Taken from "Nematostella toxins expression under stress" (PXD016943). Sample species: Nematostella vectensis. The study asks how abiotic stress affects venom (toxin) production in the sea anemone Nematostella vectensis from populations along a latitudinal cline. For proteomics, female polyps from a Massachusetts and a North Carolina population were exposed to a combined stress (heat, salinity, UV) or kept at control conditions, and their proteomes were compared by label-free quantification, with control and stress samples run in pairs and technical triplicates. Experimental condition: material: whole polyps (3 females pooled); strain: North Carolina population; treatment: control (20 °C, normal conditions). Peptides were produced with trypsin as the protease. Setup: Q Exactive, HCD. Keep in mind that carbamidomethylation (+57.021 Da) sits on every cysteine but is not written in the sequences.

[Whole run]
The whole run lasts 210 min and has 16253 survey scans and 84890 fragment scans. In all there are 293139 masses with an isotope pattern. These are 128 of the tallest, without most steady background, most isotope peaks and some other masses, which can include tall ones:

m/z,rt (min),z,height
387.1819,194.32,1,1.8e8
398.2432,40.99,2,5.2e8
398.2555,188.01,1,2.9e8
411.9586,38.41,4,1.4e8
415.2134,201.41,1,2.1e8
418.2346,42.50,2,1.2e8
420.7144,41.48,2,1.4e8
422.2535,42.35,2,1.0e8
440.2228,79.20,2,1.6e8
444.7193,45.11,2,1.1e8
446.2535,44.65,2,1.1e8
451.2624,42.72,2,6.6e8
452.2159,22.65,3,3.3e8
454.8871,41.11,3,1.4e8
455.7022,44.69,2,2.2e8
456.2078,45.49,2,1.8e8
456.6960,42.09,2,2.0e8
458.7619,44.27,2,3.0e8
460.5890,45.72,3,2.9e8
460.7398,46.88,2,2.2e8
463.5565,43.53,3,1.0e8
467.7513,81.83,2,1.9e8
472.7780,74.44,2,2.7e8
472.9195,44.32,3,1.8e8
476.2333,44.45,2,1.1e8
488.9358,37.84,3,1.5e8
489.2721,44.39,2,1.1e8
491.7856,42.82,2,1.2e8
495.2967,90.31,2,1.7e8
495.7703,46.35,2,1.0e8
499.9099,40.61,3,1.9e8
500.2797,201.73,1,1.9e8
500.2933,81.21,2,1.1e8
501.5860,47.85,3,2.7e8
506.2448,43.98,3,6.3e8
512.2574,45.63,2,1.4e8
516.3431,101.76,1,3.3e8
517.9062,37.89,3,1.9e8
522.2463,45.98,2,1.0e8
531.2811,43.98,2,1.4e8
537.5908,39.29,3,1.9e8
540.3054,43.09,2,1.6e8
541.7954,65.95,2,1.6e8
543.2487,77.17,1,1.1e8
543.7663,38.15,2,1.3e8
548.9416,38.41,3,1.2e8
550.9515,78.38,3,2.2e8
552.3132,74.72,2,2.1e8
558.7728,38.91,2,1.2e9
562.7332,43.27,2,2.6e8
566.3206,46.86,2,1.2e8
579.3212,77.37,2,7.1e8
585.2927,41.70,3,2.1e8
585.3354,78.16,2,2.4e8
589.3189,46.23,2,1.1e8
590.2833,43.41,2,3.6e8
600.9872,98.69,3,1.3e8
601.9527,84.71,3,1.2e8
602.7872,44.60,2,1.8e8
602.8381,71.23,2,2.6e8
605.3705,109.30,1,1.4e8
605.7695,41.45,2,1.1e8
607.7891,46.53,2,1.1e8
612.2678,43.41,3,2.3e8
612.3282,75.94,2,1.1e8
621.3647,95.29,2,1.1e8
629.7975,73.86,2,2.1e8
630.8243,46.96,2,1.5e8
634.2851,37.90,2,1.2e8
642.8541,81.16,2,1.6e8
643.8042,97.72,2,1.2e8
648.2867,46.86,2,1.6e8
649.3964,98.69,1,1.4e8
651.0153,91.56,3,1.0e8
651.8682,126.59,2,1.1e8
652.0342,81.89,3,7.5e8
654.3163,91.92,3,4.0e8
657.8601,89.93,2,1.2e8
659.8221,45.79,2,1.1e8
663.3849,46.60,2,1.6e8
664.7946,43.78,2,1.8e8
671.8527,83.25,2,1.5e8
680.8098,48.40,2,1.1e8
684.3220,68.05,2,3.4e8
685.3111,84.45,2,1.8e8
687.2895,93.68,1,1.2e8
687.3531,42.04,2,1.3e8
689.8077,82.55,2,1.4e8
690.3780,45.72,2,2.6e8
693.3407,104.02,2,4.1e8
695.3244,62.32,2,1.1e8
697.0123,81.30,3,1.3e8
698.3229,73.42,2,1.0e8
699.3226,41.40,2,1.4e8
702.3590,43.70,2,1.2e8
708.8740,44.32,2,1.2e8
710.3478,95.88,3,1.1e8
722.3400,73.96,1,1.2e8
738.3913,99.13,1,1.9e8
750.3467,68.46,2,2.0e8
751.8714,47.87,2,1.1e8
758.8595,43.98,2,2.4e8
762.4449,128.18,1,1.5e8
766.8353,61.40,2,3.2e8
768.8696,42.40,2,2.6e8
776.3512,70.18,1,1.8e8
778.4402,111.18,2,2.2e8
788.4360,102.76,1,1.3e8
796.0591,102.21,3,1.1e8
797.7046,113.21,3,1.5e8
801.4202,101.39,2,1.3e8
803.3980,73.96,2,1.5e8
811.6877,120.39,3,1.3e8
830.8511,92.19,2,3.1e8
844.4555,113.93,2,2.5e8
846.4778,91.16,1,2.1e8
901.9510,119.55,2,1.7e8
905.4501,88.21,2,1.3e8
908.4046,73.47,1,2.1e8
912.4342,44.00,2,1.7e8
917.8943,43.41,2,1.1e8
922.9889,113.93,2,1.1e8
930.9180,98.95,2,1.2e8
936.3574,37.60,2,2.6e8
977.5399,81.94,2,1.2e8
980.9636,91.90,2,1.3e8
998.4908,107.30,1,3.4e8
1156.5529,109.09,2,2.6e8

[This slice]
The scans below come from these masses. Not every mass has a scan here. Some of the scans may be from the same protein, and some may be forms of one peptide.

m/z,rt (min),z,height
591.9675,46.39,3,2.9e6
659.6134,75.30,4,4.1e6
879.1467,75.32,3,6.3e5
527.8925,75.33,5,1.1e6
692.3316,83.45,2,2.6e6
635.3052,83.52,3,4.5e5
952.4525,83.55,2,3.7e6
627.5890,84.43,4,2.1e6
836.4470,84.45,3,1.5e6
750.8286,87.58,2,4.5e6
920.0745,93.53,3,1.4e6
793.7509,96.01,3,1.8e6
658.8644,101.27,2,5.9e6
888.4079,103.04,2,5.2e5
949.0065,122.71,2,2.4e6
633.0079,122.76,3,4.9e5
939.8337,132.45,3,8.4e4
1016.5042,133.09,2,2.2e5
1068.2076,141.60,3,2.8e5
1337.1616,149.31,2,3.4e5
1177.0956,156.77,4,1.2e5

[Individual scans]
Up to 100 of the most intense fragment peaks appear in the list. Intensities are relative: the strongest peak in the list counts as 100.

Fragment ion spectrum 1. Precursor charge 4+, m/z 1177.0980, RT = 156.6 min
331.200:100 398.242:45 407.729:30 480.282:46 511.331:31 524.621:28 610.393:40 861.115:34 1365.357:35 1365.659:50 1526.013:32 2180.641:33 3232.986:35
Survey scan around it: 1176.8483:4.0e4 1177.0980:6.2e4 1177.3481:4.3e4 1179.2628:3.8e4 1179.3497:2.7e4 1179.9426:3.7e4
Suggested sequence: IGNLLVPNDNYCKLEDFIQPVLDKMLEEQQNEGINWTPSK via the M+3 peak [about even, 50%]; something else [about even, 50%]
Source protein: deoxyhypusine synthase (NEMVEDRAFT_v1g172583, A7SNR4), if the peptide is right
Fragment ions: y3 331.200, b4 398.242, b6 610.393, b5 511.331

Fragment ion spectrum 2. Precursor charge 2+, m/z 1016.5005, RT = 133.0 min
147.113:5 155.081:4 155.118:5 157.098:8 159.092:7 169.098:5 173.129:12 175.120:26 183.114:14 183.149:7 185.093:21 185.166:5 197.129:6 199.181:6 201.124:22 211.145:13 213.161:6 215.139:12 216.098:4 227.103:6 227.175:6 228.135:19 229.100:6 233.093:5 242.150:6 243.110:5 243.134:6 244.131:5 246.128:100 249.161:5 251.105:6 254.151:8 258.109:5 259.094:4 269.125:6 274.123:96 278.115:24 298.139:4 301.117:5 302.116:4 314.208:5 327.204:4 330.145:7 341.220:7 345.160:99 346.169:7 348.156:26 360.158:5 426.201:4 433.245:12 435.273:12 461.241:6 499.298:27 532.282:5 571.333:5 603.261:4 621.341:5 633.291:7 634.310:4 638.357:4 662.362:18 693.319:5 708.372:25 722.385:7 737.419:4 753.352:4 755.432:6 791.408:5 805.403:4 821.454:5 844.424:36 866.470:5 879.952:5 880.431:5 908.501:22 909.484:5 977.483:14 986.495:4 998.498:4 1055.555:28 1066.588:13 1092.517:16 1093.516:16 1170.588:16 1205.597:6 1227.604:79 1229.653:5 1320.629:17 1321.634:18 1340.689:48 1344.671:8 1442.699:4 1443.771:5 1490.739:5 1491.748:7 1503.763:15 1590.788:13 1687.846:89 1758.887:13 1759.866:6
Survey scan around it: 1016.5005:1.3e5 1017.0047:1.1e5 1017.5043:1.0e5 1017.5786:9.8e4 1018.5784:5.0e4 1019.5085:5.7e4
Suggested sequence: CLAPSYLGDFSISGEFLR [almost certain, 99%]
Source protein: deoxyhypusine synthase (NEMVEDRAFT_v1g172583, A7SNR4)
Fragment ions: a2 246.128, b3 345.160, b2 274.123, y15 1687.846, y11 1227.604, y12 1340.689, y15++ 844.424, y9 1055.555, y1 175.120, internal-PSY 348.156, y6 708.372, internal-SI 201.124, y8 908.501, internal-PS 185.093, y10 1170.588, y13 1503.763, internal-SI-H2O 183.114, y14 1590.788, y16 1758.887, internal-SI-CO 173.129, y3 435.273, internal-PS-CO 157.098, internal-PSY-H2O 330.145, internal-PSYLGD 633.291, internal-PSYL 461.241, internal-SY 251.105, y16++ 879.952, y5 621.341, internal-SY-H2O 233.093, y7 821.454, internal-AP 169.098, b7 805.403

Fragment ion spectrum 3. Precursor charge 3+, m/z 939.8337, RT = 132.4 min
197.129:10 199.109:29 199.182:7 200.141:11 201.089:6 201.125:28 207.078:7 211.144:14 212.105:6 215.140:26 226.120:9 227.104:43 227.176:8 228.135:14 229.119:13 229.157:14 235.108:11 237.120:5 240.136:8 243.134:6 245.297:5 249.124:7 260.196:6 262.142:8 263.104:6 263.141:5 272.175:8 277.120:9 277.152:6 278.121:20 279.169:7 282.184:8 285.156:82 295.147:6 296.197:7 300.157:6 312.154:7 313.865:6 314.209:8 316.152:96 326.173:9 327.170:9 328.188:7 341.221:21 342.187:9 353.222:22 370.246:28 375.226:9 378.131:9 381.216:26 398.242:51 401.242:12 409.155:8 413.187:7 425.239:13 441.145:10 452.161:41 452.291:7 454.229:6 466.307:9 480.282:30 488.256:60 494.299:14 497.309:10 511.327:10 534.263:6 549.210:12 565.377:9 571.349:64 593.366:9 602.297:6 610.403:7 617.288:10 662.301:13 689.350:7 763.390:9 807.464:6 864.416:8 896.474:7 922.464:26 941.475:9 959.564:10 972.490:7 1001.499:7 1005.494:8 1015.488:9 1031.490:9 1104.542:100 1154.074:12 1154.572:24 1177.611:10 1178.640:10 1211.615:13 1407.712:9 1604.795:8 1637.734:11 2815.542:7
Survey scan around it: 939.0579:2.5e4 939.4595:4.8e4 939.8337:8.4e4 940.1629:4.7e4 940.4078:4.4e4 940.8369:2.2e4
Suggested sequence: IGNLLVPNDNYCKLEDFIQPVLDK [highly likely, 90%]
Source protein: deoxyhypusine synthase (NEMVEDRAFT_v1g172583, A7SNR4)
Fragment ions: y18++ 1104.542, b3 285.156, y5 571.349, b4 398.242, y8++ 480.282, a4 370.246, b4-NH3 381.216, y19++ isotope 1154.572, internal-NLL 341.221, b5-NH3 494.299, internal-PVLD 425.239, y19++ 1154.074, b5 511.327, y8 959.564, y15++ 941.475, y3 375.226, b6-NH3 593.366, y2 262.142, internal-VLD 328.188, b6 610.403

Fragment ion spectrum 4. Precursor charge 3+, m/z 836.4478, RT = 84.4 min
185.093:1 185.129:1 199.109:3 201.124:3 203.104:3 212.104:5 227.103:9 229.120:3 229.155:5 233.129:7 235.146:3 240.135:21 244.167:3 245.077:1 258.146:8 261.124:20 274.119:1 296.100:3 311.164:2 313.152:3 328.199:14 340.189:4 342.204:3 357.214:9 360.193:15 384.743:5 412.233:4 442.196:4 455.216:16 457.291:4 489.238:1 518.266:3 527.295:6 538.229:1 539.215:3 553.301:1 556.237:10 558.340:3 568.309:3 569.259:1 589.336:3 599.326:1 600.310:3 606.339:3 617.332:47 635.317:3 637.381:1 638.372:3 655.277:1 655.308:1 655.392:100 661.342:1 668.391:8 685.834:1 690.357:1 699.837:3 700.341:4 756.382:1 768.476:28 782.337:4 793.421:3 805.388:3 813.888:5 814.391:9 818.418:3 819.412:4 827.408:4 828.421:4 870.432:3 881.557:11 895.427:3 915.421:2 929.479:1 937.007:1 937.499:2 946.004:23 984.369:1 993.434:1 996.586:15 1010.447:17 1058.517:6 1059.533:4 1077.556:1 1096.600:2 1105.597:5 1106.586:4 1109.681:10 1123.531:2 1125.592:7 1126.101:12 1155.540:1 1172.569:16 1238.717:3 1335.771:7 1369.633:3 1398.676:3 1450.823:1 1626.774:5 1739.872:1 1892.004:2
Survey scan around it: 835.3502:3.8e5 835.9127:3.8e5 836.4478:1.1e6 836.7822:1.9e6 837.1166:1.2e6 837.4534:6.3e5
Suggested sequence: KEPYVPNTENPELDILPTGRPK [almost certain, 99%]
Source protein: deoxyhypusine synthase (NEMVEDRAFT_v1g172583, A7SNR4)
Fragment ions: y6 655.392, b5 617.332, y7 768.476, y17++ 946.004, b2-H2O 240.135, internal-PY 261.124, b10 1172.569, internal-PELD 455.216, y9 996.586, internal-PYV 360.193, y6++ 328.199, y20++ isotope 1126.101, y8 881.557, internal-PNTEN 556.237, y10 1109.681, internal-EP 227.103, b14++ isotope 814.391, b2 258.146, y12++ 668.391, internal-PY-CO 233.129, y12 1335.771, y20++ 1125.592, b9 1058.517, internal-PN 212.104, b14 1626.774, y7++ 384.743, b14++ 813.888, internal-PEL 340.189, b7 828.421, y4 457.291, internal-PNTE 442.196, internal-PTGR 412.233, b12++ isotope 700.341, internal-PT 199.109, y5 558.340, internal-LD 229.120, y2 244.167, b12 1398.676, b15++ 870.432, internal-LD-CO 201.124, internal-LDI 342.204, internal-PNT 313.152, b11++ 635.317, b4 518.266, y6-NH3 638.372, y11 1238.717, b5-NH3 600.310, b14-NH3++ 805.388, b12++ 699.837, a5 589.336, y17-NH3++ 937.499, b5-H2O 599.326, internal-EPYV 489.238, b10-NH3 1155.540, b15 1739.872, y17-H2O++ 937.007, b8 929.479, y6-H2O 637.381, b13++ 756.382

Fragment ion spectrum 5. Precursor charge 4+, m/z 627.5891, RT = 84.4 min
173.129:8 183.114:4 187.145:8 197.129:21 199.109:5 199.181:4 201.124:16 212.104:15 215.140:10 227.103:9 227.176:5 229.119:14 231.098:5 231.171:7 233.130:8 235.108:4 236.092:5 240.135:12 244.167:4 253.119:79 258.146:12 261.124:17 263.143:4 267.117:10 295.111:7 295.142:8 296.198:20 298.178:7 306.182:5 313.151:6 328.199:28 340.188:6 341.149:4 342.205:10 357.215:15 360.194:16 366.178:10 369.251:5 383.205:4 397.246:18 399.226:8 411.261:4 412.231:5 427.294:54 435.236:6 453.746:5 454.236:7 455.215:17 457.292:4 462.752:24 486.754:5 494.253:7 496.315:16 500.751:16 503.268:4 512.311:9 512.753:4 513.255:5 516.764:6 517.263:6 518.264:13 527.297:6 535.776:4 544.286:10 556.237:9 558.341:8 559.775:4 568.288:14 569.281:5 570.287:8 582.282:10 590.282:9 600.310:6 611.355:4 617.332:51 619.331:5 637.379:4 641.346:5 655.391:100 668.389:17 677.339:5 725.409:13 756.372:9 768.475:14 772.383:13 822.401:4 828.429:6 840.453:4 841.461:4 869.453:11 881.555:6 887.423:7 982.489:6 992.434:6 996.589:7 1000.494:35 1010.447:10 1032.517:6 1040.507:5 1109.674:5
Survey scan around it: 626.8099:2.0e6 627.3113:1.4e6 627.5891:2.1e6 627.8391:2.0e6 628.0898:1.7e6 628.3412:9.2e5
The same neutral mass as scan 4, at another charge and at about the same time. Shared peaks include scan 4's y5, y6, y6++, y7, y8, y9, y10 and y12++.
Suggested sequence: KEPYVPNTENPELDILPTGRPK [almost certain, 99%]
Source protein: deoxyhypusine synthase (NEMVEDRAFT_v1g172583, A7SNR4)
Fragment ions: y6 655.391, b5 617.332, y6++ 328.199, internal-PELD 455.215, y12++ 668.389, internal-PYV 360.194, y7 768.475, b4 518.264, y13++ 725.409, b2 258.146, b2-H2O 240.135, internal-LDI 342.205, internal-PNTEN 556.237, b13++ 756.372, y5 558.341, internal-PNT-H2O 295.142, y9 996.589, internal-PNT 313.151, internal-PEL 340.188, b5-NH3 600.310, b7 828.429, y8 881.555, internal-PTGR 412.231, b9-H2O 1040.507, y10 1109.674, y4 457.292, y2 244.167, y6-H2O 637.379, y15++ 840.453, internal-ENP 341.149

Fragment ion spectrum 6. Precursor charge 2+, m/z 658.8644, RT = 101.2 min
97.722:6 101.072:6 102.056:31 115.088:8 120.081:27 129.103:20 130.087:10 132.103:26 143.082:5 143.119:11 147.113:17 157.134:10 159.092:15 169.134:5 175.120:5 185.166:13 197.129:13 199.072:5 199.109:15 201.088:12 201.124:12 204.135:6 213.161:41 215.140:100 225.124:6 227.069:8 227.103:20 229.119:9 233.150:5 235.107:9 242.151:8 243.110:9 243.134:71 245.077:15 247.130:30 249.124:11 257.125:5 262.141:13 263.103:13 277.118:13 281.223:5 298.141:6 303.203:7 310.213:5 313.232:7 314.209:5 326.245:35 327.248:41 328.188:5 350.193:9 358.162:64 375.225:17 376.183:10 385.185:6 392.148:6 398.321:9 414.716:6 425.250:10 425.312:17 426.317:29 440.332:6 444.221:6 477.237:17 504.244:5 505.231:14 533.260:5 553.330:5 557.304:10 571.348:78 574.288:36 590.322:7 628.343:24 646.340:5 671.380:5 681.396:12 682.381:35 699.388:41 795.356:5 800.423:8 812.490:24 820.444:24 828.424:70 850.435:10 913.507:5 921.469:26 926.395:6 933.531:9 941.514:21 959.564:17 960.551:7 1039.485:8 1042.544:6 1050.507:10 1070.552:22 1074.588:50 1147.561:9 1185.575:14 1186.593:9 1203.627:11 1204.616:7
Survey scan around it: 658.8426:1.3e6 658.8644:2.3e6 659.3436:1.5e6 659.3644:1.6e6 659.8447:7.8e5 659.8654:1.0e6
Relative to scan 3, the neutral mass is about 1500.77 Da lighter. Recurring here: that scan's y2, y3, y5 and y8.
Suggested sequence: LEDFIQPVLDK [almost certain, 99%]
Source protein: deoxyhypusine synthase (NEMVEDRAFT_v1g172583, A7SNR4)
Fragment ions: a2 215.140, y5 571.348, b2 243.134, b3 358.162, y9 1074.588, y6-NH3 682.381, immonium E 102.056, immonium F 120.081, y7 812.490, y1-H2O 129.103, a4 477.237, y1 147.113, y3 375.225, y8 959.564, b4 505.231, y2 262.141, y6-H2O 681.396, y10 1203.627, y1-NH3 130.087, y10-NH3 1186.593, internal-EDF 392.148, b2-H2O 225.124, immonium Q 101.072, internal-DFIQ 504.244, internal-VLD 328.188, internal-PVL 310.213

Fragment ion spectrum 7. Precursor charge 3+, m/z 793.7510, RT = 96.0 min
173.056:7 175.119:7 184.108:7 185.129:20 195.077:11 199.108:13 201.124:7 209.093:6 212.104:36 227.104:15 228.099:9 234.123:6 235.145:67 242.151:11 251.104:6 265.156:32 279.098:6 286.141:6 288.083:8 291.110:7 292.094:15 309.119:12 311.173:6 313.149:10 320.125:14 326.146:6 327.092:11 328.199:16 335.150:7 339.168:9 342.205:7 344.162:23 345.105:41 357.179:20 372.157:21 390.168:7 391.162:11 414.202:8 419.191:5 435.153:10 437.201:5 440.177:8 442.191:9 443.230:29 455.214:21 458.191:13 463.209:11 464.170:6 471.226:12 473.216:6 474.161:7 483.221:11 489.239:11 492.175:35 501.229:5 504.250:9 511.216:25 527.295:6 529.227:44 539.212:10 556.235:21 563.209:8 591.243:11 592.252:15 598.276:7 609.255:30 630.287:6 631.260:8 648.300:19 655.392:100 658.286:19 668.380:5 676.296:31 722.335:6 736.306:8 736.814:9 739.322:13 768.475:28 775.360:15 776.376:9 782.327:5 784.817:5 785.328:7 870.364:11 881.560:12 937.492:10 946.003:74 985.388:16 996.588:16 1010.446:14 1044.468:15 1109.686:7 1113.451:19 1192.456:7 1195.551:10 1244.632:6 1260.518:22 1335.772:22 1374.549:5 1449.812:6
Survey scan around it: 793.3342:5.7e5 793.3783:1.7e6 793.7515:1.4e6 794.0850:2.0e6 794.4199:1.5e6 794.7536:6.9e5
Relative to scan 4, the neutral mass is about 128.09 Da lighter. The peaks in common include that scan's y6, y6++, y7, y8, y9, y12 and y17++. Shifted by that mass: scan 4's b4 to 390.168 (b3 here), b5 to 489.239 (b4 here), b10 to 1044.468 (b9 here).
Suggested sequence: EPYVPNTENPELDILPTGRPK [almost certain, 99%]
Source protein: deoxyhypusine synthase (NEMVEDRAFT_v1g172583, A7SNR4)
Fragment ions: y6 655.392, y17++ 946.003, y7 768.475, y12 1335.772, internal-PELD 455.214, internal-PNTEN 556.235, b3-H2O 372.157, y6++ 328.199, y9 996.588, b9 1044.468, b2 227.104, a2 199.108, b4-H2O 471.226, y8 881.560, b4 489.239, internal-PNT 313.149, y17-NH3++ 937.492, internal-LDI 342.205, b3 390.168, internal-VPN 311.173, b2-H2O 209.093, y13 1449.812

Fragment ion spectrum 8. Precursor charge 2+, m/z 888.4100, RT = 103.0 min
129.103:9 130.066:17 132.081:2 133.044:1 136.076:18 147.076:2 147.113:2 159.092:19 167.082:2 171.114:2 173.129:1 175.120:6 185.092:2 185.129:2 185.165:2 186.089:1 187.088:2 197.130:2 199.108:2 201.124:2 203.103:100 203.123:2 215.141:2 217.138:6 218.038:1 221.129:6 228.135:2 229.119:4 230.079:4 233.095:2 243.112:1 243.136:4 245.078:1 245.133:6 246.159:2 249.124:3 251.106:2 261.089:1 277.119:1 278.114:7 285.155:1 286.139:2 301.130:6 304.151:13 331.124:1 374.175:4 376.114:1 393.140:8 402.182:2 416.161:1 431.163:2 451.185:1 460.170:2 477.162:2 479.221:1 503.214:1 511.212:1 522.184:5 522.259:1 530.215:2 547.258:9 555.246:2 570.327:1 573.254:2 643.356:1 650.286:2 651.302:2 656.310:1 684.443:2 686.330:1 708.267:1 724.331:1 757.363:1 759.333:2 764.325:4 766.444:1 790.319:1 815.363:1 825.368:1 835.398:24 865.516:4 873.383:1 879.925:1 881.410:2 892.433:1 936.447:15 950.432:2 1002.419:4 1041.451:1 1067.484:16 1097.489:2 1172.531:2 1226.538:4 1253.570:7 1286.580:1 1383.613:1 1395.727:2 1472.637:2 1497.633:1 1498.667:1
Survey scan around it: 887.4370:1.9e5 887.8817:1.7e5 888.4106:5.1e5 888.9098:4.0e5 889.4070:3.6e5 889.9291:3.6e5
Suggested sequence: MLEEQQNEGINWTPS [almost certain, 99%]
Source protein: deoxyhypusine synthase (NEMVEDRAFT_v1g172583, A7SNR4)
Fragment ions: y2 203.103, immonium W 159.092, y3 304.151, a2 217.138, b2 245.133, b3 374.175, b8 1002.419, b10 1172.531, b6 759.333, y2-H2O 185.092, y3-H2O 286.139, b12 1472.637, b7 873.383, b11 1286.580, b4 503.214, b9-H2O 1041.451, internal-GIN 285.155, y7-NH3 757.363

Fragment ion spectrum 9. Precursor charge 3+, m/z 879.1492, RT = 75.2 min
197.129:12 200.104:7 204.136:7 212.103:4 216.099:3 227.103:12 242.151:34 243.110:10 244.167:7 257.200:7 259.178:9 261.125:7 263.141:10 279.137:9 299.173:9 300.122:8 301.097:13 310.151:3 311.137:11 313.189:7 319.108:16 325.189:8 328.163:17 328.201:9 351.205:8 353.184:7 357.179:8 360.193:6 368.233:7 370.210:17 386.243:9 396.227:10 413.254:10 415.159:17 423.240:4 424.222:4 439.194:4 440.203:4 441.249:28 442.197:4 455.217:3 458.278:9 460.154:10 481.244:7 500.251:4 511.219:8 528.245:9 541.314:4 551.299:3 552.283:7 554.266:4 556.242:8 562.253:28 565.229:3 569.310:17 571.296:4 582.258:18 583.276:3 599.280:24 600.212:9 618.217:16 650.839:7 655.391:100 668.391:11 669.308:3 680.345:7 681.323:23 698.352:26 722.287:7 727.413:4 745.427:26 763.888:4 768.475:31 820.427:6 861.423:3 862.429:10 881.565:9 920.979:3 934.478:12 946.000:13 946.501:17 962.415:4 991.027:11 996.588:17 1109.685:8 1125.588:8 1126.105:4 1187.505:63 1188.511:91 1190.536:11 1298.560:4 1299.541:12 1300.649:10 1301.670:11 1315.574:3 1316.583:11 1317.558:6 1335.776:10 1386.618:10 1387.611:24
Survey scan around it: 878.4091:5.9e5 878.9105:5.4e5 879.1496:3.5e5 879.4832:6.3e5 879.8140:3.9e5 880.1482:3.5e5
Relative to scan 5, this peptide measures about 128.10 Da heavier. Shared peaks include that scan's y2, y6, y6++, y7, y8, y9, y10 and y12++. Moved by the same mass, divided by the ion's charge: scan 5's b2 to 386.243 (b3 here), b5 to 745.427 (b6 here), b13++ to 820.427 (b14++ here).
Suggested sequence: KKEPYVPNTENPELDILPTGRPK [almost certain, 99%]
Source protein: deoxyhypusine synthase (NEMVEDRAFT_v1g172583, A7SNR4)
Fragment ions: y6 655.391, b4++ 242.151, y7 768.475, b6 745.427, y9 996.588, y17++ isotope 946.501, y17++ 946.000, b16++ 934.478, b17++ 991.027, y12++ 668.391, y12 1335.776, b11 1300.649, y8 881.565, y6++ 328.201, b3 386.243, internal-PNTEN 556.242, y20++ 1125.588, y10 1109.685, b11++ 650.839, b2 257.200, y2 244.167, b3-H2O 368.233, b14++ 820.427, internal-PYV 360.193, y5-NH3 541.314, internal-PNTE 442.197, b6-H2O 727.413, internal-PYVPN 571.296, b13++ 763.888, internal-PELD 455.217

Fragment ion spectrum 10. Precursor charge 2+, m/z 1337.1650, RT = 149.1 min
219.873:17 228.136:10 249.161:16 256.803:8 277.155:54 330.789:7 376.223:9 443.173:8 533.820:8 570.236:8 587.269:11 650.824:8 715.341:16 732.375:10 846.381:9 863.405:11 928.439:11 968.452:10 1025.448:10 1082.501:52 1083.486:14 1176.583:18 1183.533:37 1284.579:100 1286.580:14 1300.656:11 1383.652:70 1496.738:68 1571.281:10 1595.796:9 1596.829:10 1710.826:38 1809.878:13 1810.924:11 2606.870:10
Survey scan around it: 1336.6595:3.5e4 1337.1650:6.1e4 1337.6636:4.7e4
Suggested sequence: YLVQNNMVDVLVTTGGGIEEDFMK via the M+1 peak [almost certain, 99%]
Source protein: deoxyhypusine synthase (NEMVEDRAFT_v1g172583, A7SNR4)
Fragment ions: y12 1284.579, y13 1383.652, y14 1496.738, b2 277.155, y10 1082.501, y16 1710.826, y11 1183.533, b10 1176.583, a2 249.161, b6-NH3 715.341, y17 1809.878, b7 863.405, internal-VQ 228.136, y8 968.452, y9 1025.448, b6 732.375, y15 1595.796, b7-NH3 846.381, b3 376.223

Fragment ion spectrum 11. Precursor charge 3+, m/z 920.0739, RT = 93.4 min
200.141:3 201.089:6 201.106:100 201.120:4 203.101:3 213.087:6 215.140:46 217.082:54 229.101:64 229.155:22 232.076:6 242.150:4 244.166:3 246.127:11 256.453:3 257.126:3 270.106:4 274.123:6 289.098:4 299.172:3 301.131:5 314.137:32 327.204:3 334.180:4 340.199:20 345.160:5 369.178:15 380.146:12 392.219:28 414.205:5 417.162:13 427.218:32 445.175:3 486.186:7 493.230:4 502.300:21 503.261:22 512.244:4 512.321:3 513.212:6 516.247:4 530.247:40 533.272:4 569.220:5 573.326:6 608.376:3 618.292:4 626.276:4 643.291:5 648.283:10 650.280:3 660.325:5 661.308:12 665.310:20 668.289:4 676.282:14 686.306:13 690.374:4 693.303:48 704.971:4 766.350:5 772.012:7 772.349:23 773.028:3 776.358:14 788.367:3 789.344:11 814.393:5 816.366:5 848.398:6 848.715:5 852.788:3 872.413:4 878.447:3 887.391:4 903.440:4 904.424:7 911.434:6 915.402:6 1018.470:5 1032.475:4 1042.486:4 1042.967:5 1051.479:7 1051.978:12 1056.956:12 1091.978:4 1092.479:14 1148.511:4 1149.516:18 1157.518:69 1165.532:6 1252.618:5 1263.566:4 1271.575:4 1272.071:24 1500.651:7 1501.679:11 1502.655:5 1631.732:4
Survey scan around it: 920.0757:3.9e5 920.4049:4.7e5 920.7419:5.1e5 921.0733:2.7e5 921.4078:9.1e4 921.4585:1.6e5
Suggested sequence: SEPMPDGSETVKGYDFNQGTDYHAL [almost certain, 99%]
Source protein: deoxyhypusine synthase (NEMVEDRAFT_v1g172583, A7SNR4)
Fragment ions: y21++ 1157.518, b2 217.082, b3 314.137, y4 503.261, y3 340.199, y7 776.358, y19++ isotope 1051.978, internal-TDY 380.146, y8 904.424, internal-PDGSE 486.186, y19++ 1051.479, y13 1500.651, y10 1165.532, y9 1018.470, y19-NH3++ 1042.967, y19-H2O++ 1042.486, y10-NH3 1148.511, y8-NH3 887.391, y5 618.292, y23++ 1271.575, b4 445.175

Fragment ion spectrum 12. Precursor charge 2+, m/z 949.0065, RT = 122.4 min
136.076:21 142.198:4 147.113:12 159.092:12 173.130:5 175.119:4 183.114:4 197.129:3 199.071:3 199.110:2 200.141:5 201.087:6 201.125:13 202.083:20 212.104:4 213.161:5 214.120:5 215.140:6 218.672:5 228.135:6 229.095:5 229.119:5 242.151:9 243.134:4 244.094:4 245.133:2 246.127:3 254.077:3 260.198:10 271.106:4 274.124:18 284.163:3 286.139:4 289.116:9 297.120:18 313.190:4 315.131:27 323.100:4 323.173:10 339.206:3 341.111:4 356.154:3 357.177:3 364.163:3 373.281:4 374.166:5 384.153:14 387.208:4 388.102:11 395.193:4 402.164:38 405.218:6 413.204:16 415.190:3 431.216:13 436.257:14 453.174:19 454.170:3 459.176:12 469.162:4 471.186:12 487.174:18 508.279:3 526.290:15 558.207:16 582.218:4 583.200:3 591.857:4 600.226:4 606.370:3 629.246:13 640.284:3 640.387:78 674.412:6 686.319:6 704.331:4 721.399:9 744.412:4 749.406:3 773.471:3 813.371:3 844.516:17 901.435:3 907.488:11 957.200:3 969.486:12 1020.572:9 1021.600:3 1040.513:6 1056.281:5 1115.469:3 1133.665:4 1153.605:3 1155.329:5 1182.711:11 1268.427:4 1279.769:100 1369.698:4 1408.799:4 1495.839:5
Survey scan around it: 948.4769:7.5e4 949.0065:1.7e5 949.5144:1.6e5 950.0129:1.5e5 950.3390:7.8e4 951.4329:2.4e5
Suggested sequence: [+42.0106]-ASNSSEPPQIAVDSVLLK [almost certain, 99%]
Source protein: deoxyhypusine synthase (NEMVEDRAFT_v1g172583, A7SNR4)
Fragment ions: y12 1279.769, y12++ 640.387, b4 402.164, b3 315.131, internal-SN 202.083, b3-H2O 297.120, y8 844.516, internal-PPQI 436.257, b4-H2O 384.153, y1 147.113, b5-H2O 471.186, y11 1182.711, y2 260.198, internal-PPQ 323.173, internal-SNS 289.116, internal-QI 242.151, y6 674.412, b2 201.087, y14 1495.839, internal-VL 213.161, a4 374.166, b6-H2O 600.226, y13 1408.799, internal-QIA 313.190, y11++ 591.857, internal-SNS-H2O 271.106, internal-AVD 286.139, y3 373.281, internal-PQI 339.206, y7 773.471

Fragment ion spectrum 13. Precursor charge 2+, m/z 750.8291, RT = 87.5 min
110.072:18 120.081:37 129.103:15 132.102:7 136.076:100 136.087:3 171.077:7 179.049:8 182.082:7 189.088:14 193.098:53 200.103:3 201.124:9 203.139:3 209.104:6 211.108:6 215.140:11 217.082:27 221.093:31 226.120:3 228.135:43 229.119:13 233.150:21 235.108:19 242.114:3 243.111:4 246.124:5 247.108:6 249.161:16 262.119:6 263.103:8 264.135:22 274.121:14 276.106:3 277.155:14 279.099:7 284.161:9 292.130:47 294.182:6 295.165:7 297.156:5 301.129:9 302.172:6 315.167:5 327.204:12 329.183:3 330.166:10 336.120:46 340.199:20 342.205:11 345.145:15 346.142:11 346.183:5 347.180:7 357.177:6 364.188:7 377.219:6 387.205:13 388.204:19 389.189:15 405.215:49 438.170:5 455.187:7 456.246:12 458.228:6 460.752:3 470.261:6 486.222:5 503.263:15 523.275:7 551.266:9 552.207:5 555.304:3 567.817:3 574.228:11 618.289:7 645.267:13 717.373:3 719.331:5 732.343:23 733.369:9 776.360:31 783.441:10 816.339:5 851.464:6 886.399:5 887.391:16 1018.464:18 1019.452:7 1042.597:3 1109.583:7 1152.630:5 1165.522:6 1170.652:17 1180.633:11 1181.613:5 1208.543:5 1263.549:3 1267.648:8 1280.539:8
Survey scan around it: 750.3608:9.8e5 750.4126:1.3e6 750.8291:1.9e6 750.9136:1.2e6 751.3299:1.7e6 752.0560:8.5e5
Against scan 11, this peptide measures about 1257.56 Da lighter. Shared peaks include that scan's y3, y4, y5, y7, y9 and y10.
Suggested sequence: GYDFNQGTDYHAL [almost certain, 99%]
Source protein: deoxyhypusine synthase (NEMVEDRAFT_v1g172583, A7SNR4)
Fragment ions: immonium Y 136.076, a2 193.098, b3 336.120, immonium F 120.081, y7 776.360, b2 221.093, y3 340.199, immonium H 110.072, y9 1018.464, y8-NH3 887.391, y4 503.263, y5 618.289, y1 132.102, y10 1165.522, y6 719.331, y2 203.139

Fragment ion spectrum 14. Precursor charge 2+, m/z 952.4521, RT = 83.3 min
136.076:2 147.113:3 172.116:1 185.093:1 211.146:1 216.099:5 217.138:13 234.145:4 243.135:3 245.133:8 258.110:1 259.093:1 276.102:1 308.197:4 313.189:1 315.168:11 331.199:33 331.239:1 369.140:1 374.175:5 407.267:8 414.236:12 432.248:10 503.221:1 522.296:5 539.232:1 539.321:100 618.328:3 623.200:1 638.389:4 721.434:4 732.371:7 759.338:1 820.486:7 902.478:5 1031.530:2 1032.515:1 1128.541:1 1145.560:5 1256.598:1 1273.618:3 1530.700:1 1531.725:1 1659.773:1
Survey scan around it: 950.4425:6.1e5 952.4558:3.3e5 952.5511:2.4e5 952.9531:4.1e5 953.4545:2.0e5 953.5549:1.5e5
Compared with scan 8, the neutral mass is about 128.08 Da heavier. Recurring here: scan 8's b2, b3, b4 and b6.
Suggested sequence: MLEEQQNEGINWTPSK [almost certain, 99%]
Source protein: deoxyhypusine synthase (NEMVEDRAFT_v1g172583, A7SNR4)
Fragment ions: y3 331.199, a2 217.138, y4-H2O 414.236, y4 432.248, b2 245.133, y6 732.371, y8 902.478, y10 1145.560, b3 374.175, y2 234.145, y1 147.113, y11 1273.618, y5 618.328, internal-LE 243.135, y9 1031.530, y11-NH3 1256.598, b4 503.221, b6 759.338, y3-H2O 313.189, internal-PS 185.093, internal-EQ 258.110, y10-NH3 1128.541, y14 1659.773, internal-EE 259.093

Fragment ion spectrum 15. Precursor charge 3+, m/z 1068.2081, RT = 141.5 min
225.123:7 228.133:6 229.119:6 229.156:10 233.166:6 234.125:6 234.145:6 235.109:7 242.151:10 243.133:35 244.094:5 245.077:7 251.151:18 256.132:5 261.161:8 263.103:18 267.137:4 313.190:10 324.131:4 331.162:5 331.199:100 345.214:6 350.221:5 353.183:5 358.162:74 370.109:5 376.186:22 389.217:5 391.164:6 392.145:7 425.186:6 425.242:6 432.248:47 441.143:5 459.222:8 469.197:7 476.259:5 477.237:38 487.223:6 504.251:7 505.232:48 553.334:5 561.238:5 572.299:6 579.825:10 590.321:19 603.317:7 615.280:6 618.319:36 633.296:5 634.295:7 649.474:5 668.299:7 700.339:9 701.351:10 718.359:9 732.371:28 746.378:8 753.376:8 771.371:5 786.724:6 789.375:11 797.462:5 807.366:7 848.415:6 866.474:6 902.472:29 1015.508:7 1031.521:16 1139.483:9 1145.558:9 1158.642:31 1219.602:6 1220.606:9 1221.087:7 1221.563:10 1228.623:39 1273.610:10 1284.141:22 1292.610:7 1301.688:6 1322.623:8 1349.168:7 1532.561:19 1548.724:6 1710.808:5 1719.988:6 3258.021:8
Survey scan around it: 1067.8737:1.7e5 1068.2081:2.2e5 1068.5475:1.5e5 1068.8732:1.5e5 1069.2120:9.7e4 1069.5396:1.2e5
Suggested sequence: LEDFIQPVLDKMLEEQQNEGINWTPSK via the M+1 peak [almost certain, 99%]
Source protein: deoxyhypusine synthase (NEMVEDRAFT_v1g172583, A7SNR4)
Fragment ions: y3 331.199, b3 358.162, b4 505.232, y4 432.248, y21++ 1228.623, a4 477.237, b5 618.319, b2 243.133, y8 902.472, y6 732.371, b22-NH3++ 1284.141, internal-DFI 376.186, a5 590.321, internal-DF 263.103, y9 1031.521, internal-IQ 242.151, y11 1273.610, y3-H2O 313.190, y12++ 701.351, y10 1145.558, internal-FI 261.161, b6 746.378, b2-H2O 225.123, internal-DFIQ 504.251, internal-EDF 392.145, y23++ 1349.168, internal-ED 245.077, internal-DF-CO 235.109, b22++ 1292.610, internal-LD 229.119, b4-H2O 487.223, internal-PVLD 425.242, y2 234.145, y21-H2O++ 1219.602, internal-FI-CO 233.166, internal-FIQ 389.217, internal-NE 244.094, internal-PVLDK 553.334

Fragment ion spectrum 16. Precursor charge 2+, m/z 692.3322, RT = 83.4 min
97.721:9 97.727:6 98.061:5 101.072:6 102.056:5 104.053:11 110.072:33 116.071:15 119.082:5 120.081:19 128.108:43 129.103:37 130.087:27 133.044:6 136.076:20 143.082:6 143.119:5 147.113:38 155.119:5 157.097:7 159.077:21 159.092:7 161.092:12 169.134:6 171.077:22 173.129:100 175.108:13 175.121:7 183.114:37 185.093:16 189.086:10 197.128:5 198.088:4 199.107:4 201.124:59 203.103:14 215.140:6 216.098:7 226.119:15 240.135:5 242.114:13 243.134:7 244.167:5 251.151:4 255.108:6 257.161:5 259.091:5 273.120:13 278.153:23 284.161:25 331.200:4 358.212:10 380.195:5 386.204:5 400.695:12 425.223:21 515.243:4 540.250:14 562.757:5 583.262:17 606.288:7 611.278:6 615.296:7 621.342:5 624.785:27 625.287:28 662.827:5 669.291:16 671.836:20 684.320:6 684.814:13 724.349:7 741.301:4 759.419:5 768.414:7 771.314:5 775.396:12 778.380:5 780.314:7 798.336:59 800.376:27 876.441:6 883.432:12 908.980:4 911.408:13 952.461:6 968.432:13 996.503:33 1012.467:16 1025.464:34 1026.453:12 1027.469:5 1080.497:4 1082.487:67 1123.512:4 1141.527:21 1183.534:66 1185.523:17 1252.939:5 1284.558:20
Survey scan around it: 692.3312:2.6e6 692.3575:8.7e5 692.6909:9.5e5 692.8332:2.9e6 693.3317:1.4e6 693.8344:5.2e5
Suggested sequence: VTTGGGIEEDFMK [almost certain, 99%]
Source protein: deoxyhypusine synthase (NEMVEDRAFT_v1g172583, A7SNR4)
Fragment ions: a2 173.129, y10 1082.487, y11 1183.534, b2 201.124, y6 798.336, y1 147.113, b2-H2O 183.114, y1-H2O 129.103, y9 1025.464, y1-NH3 130.087, b3-H2O 284.161, y2 278.153, y3 425.223, internal-TG 159.077, immonium F 120.081, y11-H2O++ 583.262, y5 669.291, internal-TT-H2O 185.093, internal-TT 203.103, y4 540.250, internal-TT-CO 175.108, internal-TGGG 273.120, y8 968.432, immonium M 104.053, internal-TGG 216.098, internal-IE 243.134, internal-IE-CO 215.140, internal-EE 259.091, immonium E 102.056, internal-TGG-H2O 198.088

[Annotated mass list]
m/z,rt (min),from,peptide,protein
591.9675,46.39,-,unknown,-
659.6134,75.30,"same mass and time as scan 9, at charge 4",KKEPYVPNTENPELDILPTGRPK,deoxyhypusine synthase (A7SNR4)
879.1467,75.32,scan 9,KKEPYVPNTENPELDILPTGRPK,deoxyhypusine synthase (A7SNR4)
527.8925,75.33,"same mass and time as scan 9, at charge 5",KKEPYVPNTENPELDILPTGRPK,deoxyhypusine synthase (A7SNR4)
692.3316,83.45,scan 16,VTTGGGIEEDFMK,deoxyhypusine synthase (A7SNR4)
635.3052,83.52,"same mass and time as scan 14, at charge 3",MLEEQQNEGINWTPSK,deoxyhypusine synthase (A7SNR4)
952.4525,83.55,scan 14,MLEEQQNEGINWTPSK,deoxyhypusine synthase (A7SNR4)
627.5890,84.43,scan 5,KEPYVPNTENPELDILPTGRPK,deoxyhypusine synthase (A7SNR4)
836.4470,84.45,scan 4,KEPYVPNTENPELDILPTGRPK,deoxyhypusine synthase (A7SNR4)
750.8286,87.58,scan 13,GYDFNQGTDYHAL,deoxyhypusine synthase (A7SNR4)
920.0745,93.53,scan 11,SEPMPDGSETVKGYDFNQGTDYHAL,deoxyhypusine synthase (A7SNR4)
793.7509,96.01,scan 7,EPYVPNTENPELDILPTGRPK,deoxyhypusine synthase (A7SNR4)
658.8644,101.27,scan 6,LEDFIQPVLDK,deoxyhypusine synthase (A7SNR4)
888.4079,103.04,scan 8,MLEEQQNEGINWTPS,deoxyhypusine synthase (A7SNR4)
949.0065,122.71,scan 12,[+42.0106]-ASNSSEPPQIAVDSVLLK,deoxyhypusine synthase (A7SNR4)
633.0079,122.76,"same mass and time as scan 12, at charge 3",[+42.0106]-ASNSSEPPQIAVDSVLLK,deoxyhypusine synthase (A7SNR4)
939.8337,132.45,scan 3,IGNLLVPNDNYCKLEDFIQPVLDK,deoxyhypusine synthase (A7SNR4)
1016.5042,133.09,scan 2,CLAPSYLGDFSISGEFLR,deoxyhypusine synthase (A7SNR4)
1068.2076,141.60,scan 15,LEDFIQPVLDKMLEEQQNEGINWTPSK via the M+1 peak,deoxyhypusine synthase (A7SNR4)
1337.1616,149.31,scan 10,YLVQNNMVDVLVTTGGGIEEDFMK via the M+1 peak,deoxyhypusine synthase (A7SNR4)
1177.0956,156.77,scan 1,IGNLLVPNDNYCKLEDFIQPVLDKMLEEQQNEGINWTPSK via the M+3 peak (only a guess),"deoxyhypusine synthase (A7SNR4), if the peptide is right"

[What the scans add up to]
- Scans 2, 3, 4, 5, 6, 7, 8, 9, 10, 11, 12, 13, 14, 15 and 16: 14 peptides of deoxyhypusine synthase (NEMVEDRAFT_v1g172583, A7SNR4). These scans cover residues 2-44, 72-94, 118-159 and 166-205 of its 366 residues. Scan 1 may belong here too.